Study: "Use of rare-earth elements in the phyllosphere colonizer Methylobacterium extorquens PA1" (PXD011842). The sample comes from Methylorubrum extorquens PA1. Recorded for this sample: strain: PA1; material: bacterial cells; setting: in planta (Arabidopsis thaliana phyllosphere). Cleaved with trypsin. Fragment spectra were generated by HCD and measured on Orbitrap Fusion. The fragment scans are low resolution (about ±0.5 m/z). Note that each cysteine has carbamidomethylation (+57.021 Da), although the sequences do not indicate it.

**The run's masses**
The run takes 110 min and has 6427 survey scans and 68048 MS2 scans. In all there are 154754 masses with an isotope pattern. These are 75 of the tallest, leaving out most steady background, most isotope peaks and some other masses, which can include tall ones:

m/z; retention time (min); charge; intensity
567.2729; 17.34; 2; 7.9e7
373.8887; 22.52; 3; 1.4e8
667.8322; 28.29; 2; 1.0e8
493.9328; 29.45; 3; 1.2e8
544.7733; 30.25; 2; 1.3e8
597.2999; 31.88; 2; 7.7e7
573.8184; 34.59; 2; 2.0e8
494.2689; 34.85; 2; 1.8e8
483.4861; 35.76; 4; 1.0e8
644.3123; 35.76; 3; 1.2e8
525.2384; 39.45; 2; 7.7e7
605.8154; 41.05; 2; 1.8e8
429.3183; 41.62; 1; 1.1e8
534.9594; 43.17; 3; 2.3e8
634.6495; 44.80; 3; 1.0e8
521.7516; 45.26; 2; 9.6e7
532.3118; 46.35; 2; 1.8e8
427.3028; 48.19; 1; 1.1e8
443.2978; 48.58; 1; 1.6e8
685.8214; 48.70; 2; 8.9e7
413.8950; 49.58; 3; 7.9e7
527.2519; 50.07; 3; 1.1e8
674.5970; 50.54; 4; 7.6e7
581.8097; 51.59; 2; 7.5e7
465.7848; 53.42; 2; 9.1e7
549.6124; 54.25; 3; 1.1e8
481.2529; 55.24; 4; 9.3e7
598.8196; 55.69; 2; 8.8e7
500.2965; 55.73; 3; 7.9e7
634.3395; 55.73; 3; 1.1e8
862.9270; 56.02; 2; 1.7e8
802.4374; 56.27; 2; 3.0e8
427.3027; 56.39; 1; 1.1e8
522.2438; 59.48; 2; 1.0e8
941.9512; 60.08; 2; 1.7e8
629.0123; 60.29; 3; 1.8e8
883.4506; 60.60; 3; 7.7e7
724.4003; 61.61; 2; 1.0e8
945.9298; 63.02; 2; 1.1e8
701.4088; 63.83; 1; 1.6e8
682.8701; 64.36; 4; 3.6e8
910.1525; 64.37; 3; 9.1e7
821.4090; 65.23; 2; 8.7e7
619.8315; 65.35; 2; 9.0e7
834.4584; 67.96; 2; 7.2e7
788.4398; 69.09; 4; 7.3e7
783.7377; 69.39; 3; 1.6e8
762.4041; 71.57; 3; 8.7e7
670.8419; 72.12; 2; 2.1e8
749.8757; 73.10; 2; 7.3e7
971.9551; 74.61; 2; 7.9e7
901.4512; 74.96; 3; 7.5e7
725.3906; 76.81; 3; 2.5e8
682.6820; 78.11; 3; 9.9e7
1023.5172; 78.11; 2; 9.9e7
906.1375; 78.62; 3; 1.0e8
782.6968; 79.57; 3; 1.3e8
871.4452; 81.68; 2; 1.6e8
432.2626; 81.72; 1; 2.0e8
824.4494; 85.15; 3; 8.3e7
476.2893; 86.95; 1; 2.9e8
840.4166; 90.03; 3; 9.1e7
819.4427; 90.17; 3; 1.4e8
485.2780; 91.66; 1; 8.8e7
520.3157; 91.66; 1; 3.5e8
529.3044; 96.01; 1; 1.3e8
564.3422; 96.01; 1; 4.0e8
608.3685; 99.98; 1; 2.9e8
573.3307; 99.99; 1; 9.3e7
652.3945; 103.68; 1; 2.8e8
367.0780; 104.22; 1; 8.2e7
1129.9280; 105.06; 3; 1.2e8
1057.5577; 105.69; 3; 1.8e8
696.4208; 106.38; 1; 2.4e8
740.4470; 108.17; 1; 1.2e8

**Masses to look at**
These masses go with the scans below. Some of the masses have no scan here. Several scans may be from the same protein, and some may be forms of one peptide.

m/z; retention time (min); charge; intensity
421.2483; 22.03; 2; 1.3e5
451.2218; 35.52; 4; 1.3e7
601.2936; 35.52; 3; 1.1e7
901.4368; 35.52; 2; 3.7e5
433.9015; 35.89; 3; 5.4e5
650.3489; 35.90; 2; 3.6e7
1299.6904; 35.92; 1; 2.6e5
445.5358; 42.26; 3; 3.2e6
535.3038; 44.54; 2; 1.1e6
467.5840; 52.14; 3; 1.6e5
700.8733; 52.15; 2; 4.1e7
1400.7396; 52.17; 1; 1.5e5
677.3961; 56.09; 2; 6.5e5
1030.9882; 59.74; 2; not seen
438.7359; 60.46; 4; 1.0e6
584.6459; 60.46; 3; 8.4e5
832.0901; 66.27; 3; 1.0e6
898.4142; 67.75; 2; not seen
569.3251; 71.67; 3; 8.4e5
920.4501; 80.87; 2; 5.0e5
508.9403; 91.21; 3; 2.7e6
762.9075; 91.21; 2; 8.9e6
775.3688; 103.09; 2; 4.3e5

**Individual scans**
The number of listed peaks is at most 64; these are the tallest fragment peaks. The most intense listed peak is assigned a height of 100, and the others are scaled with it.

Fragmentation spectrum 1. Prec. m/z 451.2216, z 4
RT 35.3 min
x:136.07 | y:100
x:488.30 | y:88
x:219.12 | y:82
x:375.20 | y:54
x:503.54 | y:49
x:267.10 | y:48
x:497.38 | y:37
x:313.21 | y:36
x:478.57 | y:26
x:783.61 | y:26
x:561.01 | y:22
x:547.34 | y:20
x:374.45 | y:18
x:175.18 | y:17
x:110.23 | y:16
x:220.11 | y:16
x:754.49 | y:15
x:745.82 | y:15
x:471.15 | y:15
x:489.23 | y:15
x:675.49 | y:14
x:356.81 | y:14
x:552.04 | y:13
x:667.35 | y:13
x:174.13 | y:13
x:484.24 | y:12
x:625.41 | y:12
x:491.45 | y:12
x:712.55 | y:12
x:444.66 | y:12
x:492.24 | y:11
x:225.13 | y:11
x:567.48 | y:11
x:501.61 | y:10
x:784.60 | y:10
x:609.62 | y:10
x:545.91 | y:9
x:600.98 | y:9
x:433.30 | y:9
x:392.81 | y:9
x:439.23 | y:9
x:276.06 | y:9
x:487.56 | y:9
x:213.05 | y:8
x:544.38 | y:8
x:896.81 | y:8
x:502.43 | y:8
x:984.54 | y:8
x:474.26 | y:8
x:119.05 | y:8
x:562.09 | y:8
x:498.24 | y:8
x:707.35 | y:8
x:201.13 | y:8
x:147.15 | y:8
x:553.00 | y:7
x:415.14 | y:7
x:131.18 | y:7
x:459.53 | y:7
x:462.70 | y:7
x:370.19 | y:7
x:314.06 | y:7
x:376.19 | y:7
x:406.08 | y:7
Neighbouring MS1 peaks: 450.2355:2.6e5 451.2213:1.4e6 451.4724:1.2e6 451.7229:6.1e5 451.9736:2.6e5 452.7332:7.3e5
Best match: YMGTNDHSIASHLVTR, firm
From: Cyclic nucleotide-binding domain-containing protein (eshA, A0A1P8QJB3, Methylorubrum extorquens)
Peaks accounted for: 110.23 imm. H, 136.07 imm. Y, 175.18 y1, 267.10 a2, 276.06 y2, 313.21 y5(2+), 356.81 y6(2+), 374.45 y10(3+), 375.20 y3, 376.19 y3+i, 488.30 y4, 489.23 y4+i, 503.54 y14(3+), 545.91 b10(2+), 561.01 y10(2+), 625.41 y5, 675.49 y12(2+), 712.55 y6, 754.49 y14(2+), 783.61 y7, 784.60 y7+i

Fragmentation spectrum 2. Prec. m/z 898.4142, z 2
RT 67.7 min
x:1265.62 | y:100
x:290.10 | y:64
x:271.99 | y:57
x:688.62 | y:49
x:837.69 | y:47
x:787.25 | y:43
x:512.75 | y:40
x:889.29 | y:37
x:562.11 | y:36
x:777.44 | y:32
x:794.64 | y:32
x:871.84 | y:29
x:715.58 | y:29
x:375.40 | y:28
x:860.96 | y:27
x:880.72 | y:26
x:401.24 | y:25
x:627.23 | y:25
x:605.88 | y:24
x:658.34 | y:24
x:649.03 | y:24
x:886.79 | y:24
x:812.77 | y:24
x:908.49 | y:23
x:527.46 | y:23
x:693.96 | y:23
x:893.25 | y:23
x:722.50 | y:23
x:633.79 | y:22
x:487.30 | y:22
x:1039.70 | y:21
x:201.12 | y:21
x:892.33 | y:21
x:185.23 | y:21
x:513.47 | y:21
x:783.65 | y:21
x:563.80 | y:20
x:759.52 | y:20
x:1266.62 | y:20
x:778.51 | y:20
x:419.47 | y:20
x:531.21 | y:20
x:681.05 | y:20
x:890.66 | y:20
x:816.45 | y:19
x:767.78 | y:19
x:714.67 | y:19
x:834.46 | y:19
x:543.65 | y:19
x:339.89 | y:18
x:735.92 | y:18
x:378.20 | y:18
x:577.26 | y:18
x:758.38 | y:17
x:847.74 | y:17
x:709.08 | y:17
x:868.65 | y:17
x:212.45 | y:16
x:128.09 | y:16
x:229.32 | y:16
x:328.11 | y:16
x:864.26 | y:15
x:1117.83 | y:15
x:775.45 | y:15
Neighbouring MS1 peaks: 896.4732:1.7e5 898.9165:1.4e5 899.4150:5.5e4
Best match: MSALQPEMAPYEAAMR, good
From: Uncharacterized protein (KEC54_16385, A0AAX3W9Q2, Methylorubrum extorquens)
Peaks accounted for: 201.12 b2-H2O, 271.99 b3-H2O, 290.10 b3, 375.40 a4, 531.21 b5, 577.26 y5, 837.69 y7, 889.29 precursor-H2O(2+), 908.49 y8, 1265.62 y11, 1266.62 y11+i

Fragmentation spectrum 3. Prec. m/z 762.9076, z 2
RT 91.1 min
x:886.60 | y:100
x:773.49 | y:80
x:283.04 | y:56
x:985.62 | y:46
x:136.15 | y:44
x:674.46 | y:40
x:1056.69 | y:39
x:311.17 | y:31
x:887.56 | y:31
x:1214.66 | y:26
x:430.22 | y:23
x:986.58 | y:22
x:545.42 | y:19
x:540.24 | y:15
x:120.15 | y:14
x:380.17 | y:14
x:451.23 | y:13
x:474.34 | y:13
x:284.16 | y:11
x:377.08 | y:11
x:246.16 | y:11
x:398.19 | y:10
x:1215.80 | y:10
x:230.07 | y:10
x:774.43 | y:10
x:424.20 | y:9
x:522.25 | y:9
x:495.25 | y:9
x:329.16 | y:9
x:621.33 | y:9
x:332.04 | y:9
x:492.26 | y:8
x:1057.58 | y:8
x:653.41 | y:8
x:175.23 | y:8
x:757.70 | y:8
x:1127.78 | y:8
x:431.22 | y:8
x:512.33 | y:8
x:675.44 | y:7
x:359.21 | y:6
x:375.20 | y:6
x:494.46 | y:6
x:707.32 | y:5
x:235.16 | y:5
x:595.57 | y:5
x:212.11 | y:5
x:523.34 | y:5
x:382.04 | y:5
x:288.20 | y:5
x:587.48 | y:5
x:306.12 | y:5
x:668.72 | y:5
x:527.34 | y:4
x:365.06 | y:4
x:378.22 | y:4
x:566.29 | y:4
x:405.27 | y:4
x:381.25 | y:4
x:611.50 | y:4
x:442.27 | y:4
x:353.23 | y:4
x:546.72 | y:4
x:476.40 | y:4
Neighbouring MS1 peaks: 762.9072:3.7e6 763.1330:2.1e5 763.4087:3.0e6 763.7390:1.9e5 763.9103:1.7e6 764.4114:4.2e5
Best match: YFSAAVLVEDAIAR, firm
From: Cyclic nucleotide-binding domain-containing protein (eshA, A0A1P8QJB3, Methylorubrum extorquens)
Peaks accounted for: 120.15 imm. F, 175.23 y1, 246.16 y2, 283.04 a2, 311.17 b2, 359.21 y3, 380.17 b3-H2O, 381.25 b3-H2O+i, 398.19 b3, 430.22 y4, 431.22 y4+i, 451.23 b4-H2O, 512.33 a5, 522.25 b5-H2O, 527.34 y5-H2O, 540.24 b5, 545.42 y5, 611.50 a6, 621.33 b6-H2O, 674.46 y6, 675.44 y6+i, 773.49 y7, 774.43 y7+i, 886.60 y8, 887.56 y8+i, 985.62 y9, 986.58 y9+i, 1056.69 y10, 1057.58 y10+i, 1127.78 y11, 1214.66 y12, 1215.80 y12+i

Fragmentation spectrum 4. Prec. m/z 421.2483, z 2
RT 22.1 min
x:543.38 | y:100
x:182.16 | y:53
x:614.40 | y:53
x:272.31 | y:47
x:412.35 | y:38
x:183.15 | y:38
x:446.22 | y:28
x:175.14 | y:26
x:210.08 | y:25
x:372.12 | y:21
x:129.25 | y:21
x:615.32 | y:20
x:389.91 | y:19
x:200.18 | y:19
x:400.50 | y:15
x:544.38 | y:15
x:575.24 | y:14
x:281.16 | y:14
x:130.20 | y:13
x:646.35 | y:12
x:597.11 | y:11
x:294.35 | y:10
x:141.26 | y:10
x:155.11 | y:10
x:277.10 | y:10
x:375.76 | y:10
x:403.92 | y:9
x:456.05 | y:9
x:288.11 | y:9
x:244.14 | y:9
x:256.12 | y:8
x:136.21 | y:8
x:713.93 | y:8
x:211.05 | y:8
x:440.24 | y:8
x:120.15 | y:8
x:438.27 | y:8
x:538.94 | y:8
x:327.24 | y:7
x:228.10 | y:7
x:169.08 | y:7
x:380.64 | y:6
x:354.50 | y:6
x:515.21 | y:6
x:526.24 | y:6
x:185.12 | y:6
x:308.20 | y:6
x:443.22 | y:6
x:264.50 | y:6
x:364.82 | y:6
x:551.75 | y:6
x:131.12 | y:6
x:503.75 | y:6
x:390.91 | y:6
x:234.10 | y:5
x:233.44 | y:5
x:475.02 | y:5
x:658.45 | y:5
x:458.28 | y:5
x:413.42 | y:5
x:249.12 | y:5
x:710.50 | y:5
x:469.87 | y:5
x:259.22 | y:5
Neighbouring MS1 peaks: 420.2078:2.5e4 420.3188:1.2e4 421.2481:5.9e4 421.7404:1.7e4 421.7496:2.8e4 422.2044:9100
Best match: QVAPSALR, good
From: Mg-protoporphyrin IX chelatase (bchI, A0AAX3W8N2, Methylorubrum extorquens)
Peaks accounted for: 175.14 y1, 200.18 a2, 210.08 b2-H2O, 228.10 b2, 272.31 y5(2+), 281.16 b3-H2O, 288.11 y2, 412.35 precursor-H2O(2+), 446.22 y4, 543.38 y5, 544.38 y5+i, 614.40 y6, 615.32 y6+i

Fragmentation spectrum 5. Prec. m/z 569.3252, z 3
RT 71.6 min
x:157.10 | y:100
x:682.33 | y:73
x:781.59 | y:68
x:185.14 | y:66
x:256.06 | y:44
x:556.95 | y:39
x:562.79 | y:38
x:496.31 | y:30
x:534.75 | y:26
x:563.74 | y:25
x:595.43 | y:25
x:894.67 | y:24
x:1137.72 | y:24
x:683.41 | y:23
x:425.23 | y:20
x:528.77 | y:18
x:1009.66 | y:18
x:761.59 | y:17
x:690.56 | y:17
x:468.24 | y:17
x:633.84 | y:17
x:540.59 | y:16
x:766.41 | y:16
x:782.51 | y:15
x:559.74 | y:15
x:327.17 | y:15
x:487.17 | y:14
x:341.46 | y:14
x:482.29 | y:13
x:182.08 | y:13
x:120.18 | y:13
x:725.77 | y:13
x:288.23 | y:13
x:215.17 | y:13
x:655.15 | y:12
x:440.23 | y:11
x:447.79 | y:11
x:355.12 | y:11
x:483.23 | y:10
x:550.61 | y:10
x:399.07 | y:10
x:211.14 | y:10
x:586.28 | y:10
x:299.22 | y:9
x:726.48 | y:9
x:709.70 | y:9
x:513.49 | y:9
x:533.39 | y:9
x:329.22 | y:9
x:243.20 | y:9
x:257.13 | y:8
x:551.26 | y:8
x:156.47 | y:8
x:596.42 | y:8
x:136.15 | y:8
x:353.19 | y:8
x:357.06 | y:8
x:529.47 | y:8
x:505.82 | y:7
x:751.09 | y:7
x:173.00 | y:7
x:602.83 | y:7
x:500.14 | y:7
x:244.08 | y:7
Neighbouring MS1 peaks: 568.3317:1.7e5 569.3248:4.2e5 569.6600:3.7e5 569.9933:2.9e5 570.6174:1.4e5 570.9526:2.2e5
Best match: ALAALEGADIVSVAHLR, firm
From: Mg-protoporphyrin IX chelatase (bchI, A0AAX3W8N2, Methylorubrum extorquens)
Peaks accounted for: 157.10 a2 or y1-H2O, 185.14 b2, 256.06 b3, 288.23 y2, 299.22 y8(3+) or a4, 327.17 b4, 425.23 y3, 440.23 b5, 447.79 y8(2+), 496.31 y4, 551.26 b6-H2O, 595.43 y5, 596.42 y5+i, 633.84 y12(2+), 682.33 y6, 683.41 y6+i, 690.56 y13(2+), 761.59 y15(2+), 766.41 b16(2+), 781.59 y7, 782.51 y7+i, 894.67 y8, 1009.66 y9, 1137.72 y11

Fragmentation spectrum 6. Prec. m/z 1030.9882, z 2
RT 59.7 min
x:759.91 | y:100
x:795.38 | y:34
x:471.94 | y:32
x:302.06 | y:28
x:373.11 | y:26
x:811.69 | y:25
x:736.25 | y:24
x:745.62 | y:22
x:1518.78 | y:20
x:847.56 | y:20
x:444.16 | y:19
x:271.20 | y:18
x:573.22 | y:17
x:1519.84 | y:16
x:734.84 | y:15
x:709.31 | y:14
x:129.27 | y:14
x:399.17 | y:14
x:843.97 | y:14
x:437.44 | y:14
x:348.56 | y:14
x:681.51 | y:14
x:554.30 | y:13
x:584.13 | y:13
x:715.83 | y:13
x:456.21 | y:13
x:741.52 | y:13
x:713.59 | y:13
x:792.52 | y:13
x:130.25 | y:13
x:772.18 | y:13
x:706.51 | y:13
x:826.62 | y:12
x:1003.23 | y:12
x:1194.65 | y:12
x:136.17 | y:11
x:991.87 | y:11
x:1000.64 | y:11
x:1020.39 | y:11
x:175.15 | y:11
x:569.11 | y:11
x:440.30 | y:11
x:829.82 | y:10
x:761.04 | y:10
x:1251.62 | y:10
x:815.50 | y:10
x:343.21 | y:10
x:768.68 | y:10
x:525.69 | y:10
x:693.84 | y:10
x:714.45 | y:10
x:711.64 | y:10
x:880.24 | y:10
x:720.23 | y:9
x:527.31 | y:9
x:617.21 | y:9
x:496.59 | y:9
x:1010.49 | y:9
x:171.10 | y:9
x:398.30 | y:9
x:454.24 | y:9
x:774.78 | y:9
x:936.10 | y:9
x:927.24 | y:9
Best match: SDVAVAPGIGFGEHGDDYVR, good
From: Aminotransferase (BK022_11940, A0A1S1P5F4, Methylorubrum extorquens)
Peaks accounted for: 136.17 imm. Y, 175.15 y1, 302.06 b3, 373.11 b4, 437.44 y3, 444.16 a5, 454.24 b5-H2O, 471.94 b5, 759.91 y14(2+), 792.52 b9-H2O, 795.38 y15(2+), 1194.65 y10, 1251.62 y11, 1518.78 y14, 1519.84 y14+i

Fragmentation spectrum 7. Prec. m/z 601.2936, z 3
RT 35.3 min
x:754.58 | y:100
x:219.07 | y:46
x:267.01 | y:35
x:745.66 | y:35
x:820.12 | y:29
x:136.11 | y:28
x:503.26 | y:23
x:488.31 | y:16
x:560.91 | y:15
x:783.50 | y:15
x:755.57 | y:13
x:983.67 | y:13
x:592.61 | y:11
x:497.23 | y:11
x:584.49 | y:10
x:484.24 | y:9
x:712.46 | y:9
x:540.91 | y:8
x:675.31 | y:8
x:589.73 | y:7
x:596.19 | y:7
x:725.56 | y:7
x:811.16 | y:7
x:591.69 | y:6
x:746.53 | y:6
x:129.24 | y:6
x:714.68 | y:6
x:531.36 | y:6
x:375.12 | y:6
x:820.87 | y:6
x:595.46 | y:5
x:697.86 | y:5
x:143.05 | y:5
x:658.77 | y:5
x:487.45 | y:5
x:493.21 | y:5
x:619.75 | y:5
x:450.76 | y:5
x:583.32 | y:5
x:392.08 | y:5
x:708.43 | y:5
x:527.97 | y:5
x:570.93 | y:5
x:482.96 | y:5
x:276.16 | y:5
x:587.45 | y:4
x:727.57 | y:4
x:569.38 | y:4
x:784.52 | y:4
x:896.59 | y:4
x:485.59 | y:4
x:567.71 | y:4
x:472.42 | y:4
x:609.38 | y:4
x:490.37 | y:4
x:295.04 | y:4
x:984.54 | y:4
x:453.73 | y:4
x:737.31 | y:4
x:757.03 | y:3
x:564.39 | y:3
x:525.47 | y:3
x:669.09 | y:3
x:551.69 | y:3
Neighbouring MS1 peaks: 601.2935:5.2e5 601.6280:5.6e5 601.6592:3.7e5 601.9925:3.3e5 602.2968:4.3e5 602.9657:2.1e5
The same neutral mass as scan 1, in a different charge state and at about the same time. Recurring here: scan 1's y2, y4, y6, y7, y10(2+), y14(2+) and y14(3+).
Best match: YMGTNDHSIASHLVTR, firm
From: Cyclic nucleotide-binding domain-containing protein (eshA, A0A1P8QJB3, Methylorubrum extorquens)
Peaks accounted for: 136.11 imm. Y, 267.01 a2, 276.16 y2, 295.04 b2, 453.73 b8(2+), 488.31 y4, 503.26 y14(3+), 560.91 y10(2+), 712.46 y6, 745.66 y14-H2O(2+), 754.58 y14(2+), 783.50 y7, 784.52 y7+i, 820.12 y15(2+), 896.59 y8, 983.67 y9, 984.54 y9+i

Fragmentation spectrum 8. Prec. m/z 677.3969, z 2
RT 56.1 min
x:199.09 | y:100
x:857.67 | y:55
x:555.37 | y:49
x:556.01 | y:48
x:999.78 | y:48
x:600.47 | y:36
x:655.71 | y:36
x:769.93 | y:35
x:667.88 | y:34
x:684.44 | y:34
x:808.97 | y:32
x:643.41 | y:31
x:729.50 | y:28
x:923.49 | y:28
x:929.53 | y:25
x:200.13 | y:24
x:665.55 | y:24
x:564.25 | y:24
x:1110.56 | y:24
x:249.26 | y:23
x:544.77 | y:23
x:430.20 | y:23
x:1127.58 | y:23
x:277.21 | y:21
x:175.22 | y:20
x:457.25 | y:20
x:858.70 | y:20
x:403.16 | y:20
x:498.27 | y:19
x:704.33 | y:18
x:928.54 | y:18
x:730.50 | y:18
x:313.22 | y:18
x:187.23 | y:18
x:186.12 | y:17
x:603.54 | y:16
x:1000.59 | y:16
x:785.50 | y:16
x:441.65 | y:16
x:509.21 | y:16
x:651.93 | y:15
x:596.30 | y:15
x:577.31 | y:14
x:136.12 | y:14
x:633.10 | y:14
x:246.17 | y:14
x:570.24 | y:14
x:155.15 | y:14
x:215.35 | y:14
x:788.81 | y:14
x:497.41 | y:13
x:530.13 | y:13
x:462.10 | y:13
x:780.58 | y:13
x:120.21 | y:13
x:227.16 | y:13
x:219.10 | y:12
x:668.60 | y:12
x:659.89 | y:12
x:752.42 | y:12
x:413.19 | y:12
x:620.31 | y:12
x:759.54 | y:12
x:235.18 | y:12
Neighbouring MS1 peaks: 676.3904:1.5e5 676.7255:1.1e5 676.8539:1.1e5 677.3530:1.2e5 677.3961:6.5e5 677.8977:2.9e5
Best match: LIQAAQEAVAIAR, firm
From: DNA-binding protein, putative transcriptional regulator (KEC54_09040, A0A2N9AUM7, Methylorubrum extorquens)
Peaks accounted for: 175.22 y1, 199.09 a2, 227.16 b2, 246.17 y2, 430.20 y4, 497.41 b5, 600.47 y6, 668.60 precursor-H2O(2+), 729.50 y7, 730.50 y7+i, 857.67 y8, 858.70 y8+i, 928.54 y9, 999.78 y10, 1000.59 y10+i, 1127.58 y11

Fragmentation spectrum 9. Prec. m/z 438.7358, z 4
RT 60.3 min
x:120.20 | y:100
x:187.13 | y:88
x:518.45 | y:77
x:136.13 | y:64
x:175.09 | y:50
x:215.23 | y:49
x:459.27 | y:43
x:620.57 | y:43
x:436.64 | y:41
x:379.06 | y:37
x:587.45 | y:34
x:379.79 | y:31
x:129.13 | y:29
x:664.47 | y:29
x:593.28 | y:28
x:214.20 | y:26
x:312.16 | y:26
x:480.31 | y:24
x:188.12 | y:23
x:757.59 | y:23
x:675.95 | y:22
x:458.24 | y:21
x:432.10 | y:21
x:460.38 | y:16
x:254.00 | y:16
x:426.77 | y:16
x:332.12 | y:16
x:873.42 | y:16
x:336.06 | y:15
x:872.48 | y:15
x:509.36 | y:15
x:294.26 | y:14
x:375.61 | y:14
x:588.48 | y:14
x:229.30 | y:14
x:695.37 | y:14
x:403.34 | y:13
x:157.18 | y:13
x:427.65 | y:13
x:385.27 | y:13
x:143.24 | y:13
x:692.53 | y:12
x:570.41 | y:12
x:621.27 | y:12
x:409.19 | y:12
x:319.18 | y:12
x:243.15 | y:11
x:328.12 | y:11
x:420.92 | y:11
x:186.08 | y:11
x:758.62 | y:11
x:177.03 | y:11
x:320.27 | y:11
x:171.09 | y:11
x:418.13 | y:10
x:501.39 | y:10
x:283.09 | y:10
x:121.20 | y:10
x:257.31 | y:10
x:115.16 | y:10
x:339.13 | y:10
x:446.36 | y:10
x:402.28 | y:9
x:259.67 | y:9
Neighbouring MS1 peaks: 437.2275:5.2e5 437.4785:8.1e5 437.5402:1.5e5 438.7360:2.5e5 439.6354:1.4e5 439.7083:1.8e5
Best match: TLIGQGFYDGLKFHR, firm
From: Peptidyl-prolyl cis-trans isomerase (KEC54_26210, A0A1P8QN12, Methylorubrum extorquens)
Peaks accounted for: 120.20 imm. F, 136.13 imm. Y, 175.09 y1, 187.13 a2, 215.23 b2, 294.26 y2-H2O or y4(2+), 312.16 y2, 385.27 b4, 436.64 y7(2+), 459.27 y3, 460.38 y3+i, 518.45 y8(2+), 570.41 b6, 587.45 y4, 588.48 y4+i, 620.57 y10(2+), 757.59 y6, 758.62 y6+i, 872.48 y7

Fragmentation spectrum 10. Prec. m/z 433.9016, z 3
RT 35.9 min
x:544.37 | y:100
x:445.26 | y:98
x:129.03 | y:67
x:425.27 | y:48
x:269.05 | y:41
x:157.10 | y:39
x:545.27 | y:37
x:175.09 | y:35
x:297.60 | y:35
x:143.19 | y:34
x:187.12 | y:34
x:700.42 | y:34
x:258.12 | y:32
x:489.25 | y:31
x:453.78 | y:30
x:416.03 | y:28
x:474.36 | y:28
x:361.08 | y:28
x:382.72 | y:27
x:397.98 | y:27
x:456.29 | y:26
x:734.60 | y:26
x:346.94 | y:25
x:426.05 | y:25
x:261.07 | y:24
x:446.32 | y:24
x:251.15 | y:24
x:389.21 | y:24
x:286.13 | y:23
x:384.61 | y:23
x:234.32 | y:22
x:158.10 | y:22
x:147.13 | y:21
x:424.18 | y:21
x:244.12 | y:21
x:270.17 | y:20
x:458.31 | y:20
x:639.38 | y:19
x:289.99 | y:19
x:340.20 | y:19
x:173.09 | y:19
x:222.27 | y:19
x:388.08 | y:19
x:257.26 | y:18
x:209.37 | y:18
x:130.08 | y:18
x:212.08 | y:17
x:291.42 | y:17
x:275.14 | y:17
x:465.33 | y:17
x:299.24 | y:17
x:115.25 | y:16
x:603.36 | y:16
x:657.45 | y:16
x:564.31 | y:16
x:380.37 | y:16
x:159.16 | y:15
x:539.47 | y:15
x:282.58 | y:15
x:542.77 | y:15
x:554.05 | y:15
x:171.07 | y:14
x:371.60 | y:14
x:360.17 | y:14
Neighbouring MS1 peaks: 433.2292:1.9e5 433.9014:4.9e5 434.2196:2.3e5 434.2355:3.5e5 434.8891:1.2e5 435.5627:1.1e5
Best match: VGEGEQGVVGLQK, firm
From: Cyclic nucleotide-binding domain-containing protein (eshA, A0A1P8QJB3, Methylorubrum extorquens)
Peaks accounted for: 129.03 a2 or y1-H2O, 147.13 y1, 157.10 b2, 258.12 a3, 275.14 y2, 286.13 b3, 388.08 y3, 445.26 y4, 446.32 y4+i, 544.37 y5, 545.27 y5+i, 700.42 y7

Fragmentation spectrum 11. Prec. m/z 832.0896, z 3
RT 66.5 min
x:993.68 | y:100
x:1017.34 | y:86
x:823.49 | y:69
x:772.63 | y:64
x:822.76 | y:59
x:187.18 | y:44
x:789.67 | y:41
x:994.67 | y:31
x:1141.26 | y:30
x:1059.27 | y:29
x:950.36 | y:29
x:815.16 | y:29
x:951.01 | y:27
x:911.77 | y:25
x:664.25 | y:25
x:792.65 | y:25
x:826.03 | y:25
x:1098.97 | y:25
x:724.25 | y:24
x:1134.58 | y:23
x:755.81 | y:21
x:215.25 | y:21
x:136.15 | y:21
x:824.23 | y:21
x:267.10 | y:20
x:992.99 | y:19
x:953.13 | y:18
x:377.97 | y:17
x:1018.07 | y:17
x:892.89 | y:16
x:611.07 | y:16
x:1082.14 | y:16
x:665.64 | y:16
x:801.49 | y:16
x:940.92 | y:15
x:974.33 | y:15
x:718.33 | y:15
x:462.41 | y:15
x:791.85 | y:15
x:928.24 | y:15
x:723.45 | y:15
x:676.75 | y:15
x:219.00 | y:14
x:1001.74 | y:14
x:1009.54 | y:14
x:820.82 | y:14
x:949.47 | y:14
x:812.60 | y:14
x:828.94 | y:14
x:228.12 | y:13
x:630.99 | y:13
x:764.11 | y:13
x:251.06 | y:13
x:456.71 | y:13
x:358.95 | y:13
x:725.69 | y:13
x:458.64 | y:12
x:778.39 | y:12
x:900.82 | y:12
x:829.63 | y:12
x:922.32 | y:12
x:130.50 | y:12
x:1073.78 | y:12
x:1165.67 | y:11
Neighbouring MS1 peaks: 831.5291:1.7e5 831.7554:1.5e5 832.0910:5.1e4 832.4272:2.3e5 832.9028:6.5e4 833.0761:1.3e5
Best match: no confident match

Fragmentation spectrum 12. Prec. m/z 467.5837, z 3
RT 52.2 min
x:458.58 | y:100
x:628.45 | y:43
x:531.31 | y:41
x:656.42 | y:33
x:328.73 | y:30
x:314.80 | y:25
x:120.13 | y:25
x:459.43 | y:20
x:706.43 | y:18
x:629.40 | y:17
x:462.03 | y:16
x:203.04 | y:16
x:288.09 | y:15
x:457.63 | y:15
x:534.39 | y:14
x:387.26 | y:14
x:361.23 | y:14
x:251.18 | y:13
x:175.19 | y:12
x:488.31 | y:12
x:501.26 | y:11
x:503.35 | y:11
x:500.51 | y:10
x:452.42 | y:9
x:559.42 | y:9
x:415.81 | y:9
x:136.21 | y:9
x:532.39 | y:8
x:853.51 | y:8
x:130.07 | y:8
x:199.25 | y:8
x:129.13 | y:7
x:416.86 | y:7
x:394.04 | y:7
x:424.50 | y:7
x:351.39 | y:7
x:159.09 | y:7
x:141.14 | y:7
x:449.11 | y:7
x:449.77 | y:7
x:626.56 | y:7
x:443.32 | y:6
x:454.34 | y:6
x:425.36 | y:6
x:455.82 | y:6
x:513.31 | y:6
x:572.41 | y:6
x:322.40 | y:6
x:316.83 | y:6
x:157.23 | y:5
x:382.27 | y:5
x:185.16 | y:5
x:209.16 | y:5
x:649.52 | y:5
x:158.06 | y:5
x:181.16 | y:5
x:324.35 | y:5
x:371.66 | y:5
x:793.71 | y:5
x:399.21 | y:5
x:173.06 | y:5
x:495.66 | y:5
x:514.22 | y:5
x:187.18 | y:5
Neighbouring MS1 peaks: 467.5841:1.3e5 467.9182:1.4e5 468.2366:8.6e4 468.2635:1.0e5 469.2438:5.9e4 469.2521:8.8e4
Best match: SGVTGEIEPGLSVR, good
From: Cyclic nucleotide-binding domain-containing protein (eshA, A0A1P8QJB3, Methylorubrum extorquens)
Peaks accounted for: 175.19 y1, 181.16 y3(2+), 314.80 y6(2+), 361.23 y3, 387.26 b8(2+), 462.03 precursor-H2O(3+), 500.51 y9(2+), 531.31 b6 or y5, 628.45 y6, 629.40 y6+i

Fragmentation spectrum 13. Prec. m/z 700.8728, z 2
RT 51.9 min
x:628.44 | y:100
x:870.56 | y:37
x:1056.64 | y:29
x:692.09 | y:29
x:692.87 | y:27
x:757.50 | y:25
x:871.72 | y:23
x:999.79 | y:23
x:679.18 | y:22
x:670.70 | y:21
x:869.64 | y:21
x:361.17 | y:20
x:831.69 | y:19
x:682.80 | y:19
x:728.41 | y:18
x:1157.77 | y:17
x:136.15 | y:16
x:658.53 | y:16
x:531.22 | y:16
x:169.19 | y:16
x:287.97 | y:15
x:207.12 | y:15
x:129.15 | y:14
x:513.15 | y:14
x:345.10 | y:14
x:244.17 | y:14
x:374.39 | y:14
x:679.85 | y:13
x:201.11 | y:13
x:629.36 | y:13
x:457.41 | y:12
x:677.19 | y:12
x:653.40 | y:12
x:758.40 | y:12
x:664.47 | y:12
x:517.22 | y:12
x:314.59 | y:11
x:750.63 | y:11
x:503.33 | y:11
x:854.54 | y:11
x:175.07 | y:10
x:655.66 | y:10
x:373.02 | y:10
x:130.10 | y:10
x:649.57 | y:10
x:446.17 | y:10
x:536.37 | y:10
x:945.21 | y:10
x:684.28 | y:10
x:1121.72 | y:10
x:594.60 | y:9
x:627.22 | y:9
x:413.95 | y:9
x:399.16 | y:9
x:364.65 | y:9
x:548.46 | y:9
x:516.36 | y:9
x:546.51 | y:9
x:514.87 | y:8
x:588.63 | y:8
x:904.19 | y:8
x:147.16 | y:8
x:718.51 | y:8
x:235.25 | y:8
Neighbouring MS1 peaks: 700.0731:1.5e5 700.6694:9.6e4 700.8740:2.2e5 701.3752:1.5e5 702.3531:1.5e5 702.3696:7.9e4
Same neutral mass as scan 12, at another charge and at about the same time. Shared peaks include scan 12's y1, y3 and y6.
Best match: SGVTGEIEPGLSVR, firm
From: Cyclic nucleotide-binding domain-containing protein (eshA, A0A1P8QJB3, Methylorubrum extorquens)
Peaks accounted for: 175.07 y1, 244.17 b3, 345.10 b4, 361.17 y3, 457.41 y4-NH3, 503.33 a6, 513.15 b6-H2O, 531.22 b6 or y5, 628.44 y6, 629.36 y6+i, 692.09 precursor-H2O(2+), 757.50 y7, 758.40 y7+i, 870.56 y8, 871.72 y8+i, 999.79 y9, 1056.64 y10, 1157.77 y11

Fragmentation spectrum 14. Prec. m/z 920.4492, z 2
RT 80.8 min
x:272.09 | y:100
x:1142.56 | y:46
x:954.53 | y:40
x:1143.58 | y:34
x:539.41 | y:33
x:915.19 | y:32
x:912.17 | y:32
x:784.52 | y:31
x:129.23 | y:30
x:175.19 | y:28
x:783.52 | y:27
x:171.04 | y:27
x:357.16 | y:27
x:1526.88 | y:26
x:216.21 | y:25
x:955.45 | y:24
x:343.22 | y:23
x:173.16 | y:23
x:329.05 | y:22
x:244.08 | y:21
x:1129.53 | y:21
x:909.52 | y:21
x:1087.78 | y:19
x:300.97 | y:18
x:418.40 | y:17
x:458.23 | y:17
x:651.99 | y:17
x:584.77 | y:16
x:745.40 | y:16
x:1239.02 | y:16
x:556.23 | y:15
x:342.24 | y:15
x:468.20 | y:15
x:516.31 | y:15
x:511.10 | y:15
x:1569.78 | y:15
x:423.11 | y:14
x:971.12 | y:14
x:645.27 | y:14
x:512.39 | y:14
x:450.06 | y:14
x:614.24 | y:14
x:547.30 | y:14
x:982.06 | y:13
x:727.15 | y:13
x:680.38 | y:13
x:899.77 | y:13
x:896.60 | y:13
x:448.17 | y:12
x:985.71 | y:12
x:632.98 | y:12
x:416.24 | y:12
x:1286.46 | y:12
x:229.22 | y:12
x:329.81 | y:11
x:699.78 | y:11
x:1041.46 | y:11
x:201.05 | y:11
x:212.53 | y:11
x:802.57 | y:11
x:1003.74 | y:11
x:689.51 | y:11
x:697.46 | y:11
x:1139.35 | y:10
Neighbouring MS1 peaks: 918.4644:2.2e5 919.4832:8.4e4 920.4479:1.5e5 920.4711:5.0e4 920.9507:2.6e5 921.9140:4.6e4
Best match: GADIIDLGMGNPDLDAPR, firm
From: Aminotransferase (BK022_11940, A0A1S1P5F4, Methylorubrum extorquens)
Peaks accounted for: 129.23 b2, 175.19 y1, 216.21 a3, 244.08 b3, 272.09 y2, 343.22 y3, 357.16 b4, 458.23 y4, 680.38 b7-H2O, 783.52 y7, 954.53 y9, 955.45 y9+i, 1142.56 y11, 1143.58 y11+i

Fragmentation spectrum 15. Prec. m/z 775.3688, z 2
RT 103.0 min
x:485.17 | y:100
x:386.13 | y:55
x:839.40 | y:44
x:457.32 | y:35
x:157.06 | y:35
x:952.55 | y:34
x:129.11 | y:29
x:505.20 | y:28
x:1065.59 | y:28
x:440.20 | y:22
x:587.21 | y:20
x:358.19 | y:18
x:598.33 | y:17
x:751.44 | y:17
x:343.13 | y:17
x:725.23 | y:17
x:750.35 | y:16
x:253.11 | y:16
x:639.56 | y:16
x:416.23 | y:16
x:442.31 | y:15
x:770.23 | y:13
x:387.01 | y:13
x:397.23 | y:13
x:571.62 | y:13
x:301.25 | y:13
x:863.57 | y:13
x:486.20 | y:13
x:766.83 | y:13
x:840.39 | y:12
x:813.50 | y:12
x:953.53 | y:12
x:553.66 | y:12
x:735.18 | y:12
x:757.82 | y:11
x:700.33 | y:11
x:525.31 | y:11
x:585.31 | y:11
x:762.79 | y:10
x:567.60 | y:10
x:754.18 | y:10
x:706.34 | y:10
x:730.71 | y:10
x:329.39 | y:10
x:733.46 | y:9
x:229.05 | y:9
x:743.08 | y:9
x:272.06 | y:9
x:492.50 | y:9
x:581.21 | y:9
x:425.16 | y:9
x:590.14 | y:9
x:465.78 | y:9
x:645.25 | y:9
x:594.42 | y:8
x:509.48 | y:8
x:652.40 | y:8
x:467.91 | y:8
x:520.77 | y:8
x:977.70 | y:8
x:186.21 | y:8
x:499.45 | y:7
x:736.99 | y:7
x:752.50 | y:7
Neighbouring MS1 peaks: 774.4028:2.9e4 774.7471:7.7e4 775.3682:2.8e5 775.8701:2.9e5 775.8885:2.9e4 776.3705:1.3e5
Best match: (carb)-LDNVLLGNYHDYA, good
From: Cyclic nucleotide-binding domain-containing protein (eshA, A0A1P8QJB3, Methylorubrum extorquens)
Peaks accounted for: 129.11 a1, 157.06 b1, 253.11 y2, 272.06 b2, 358.19 a3, 386.13 b3, 387.01 b3+i, 457.32 a4, 467.91 y8-H2O(2+), 485.17 b4, 486.20 b4+i, 505.20 y4, 581.21 b5-NH3, 598.33 b5, 750.35 b7-H2O, 751.44 b7-NH3, 752.50 b7-NH3+i, 839.40 y7, 840.39 y7+i, 952.55 y8, 953.53 y8+i, 1065.59 y9

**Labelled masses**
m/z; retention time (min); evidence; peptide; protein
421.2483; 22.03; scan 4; QVAPSALR; bchI
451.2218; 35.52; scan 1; YMGTNDHSIASHLVTR; eshA
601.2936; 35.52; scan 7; YMGTNDHSIASHLVTR; eshA
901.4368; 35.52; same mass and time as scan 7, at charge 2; YMGTNDHSIASHLVTR; eshA
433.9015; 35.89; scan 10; VGEGEQGVVGLQK; eshA
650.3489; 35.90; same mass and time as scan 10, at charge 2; VGEGEQGVVGLQK; eshA
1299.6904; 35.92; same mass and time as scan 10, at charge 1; VGEGEQGVVGLQK; eshA
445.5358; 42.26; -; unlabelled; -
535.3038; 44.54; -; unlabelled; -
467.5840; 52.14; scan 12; SGVTGEIEPGLSVR; eshA
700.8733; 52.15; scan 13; SGVTGEIEPGLSVR; eshA
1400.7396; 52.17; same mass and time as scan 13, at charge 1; SGVTGEIEPGLSVR; eshA
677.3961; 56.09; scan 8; LIQAAQEAVAIAR; DNA-binding protein, putative transcriptional regulator (A0A2N9AUM7)
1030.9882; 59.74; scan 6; SDVAVAPGIGFGEHGDDYVR; Aminotransferase (A0A1S1P5F4)
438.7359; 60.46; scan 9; TLIGQGFYDGLKFHR; Peptidyl-prolyl cis-trans isomerase (A0A1P8QN12)
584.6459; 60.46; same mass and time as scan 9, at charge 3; TLIGQGFYDGLKFHR; Peptidyl-prolyl cis-trans isomerase (A0A1P8QN12)
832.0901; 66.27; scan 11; unlabelled; -
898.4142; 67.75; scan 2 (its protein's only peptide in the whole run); MSALQPEMAPYEAAMR; Uncharacterized protein (A0AAX3W9Q2) (rests on one peptide)
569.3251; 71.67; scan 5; ALAALEGADIVSVAHLR; bchI
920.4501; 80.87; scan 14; GADIIDLGMGNPDLDAPR; Aminotransferase (A0A1S1P5F4)
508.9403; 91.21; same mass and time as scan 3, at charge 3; YFSAAVLVEDAIAR; eshA
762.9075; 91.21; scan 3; YFSAAVLVEDAIAR; eshA
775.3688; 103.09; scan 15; (carb)-LDNVLLGNYHDYA; eshA

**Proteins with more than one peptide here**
- Scans 1, 3, 7, 10, 12, 13 and 15: 5 peptides of Cyclic nucleotide-binding domain-containing protein (eshA, A0A1P8QJB3, Methylorubrum extorquens). These scans cover residues 394-463 of its 463 residues.
- Scans 4 and 5: 2 peptides of Mg-protoporphyrin IX chelatase (bchI, A0AAX3W8N2, Methylorubrum extorquens). These scans cover residues 285-309 of its 337 residues.
- Scans 6 and 14: 2 peptides of Aminotransferase (BK022_11940, A0A1S1P5F4, Methylorubrum extorquens). These scans cover residues 29-46 and 349-368 of its 406 residues.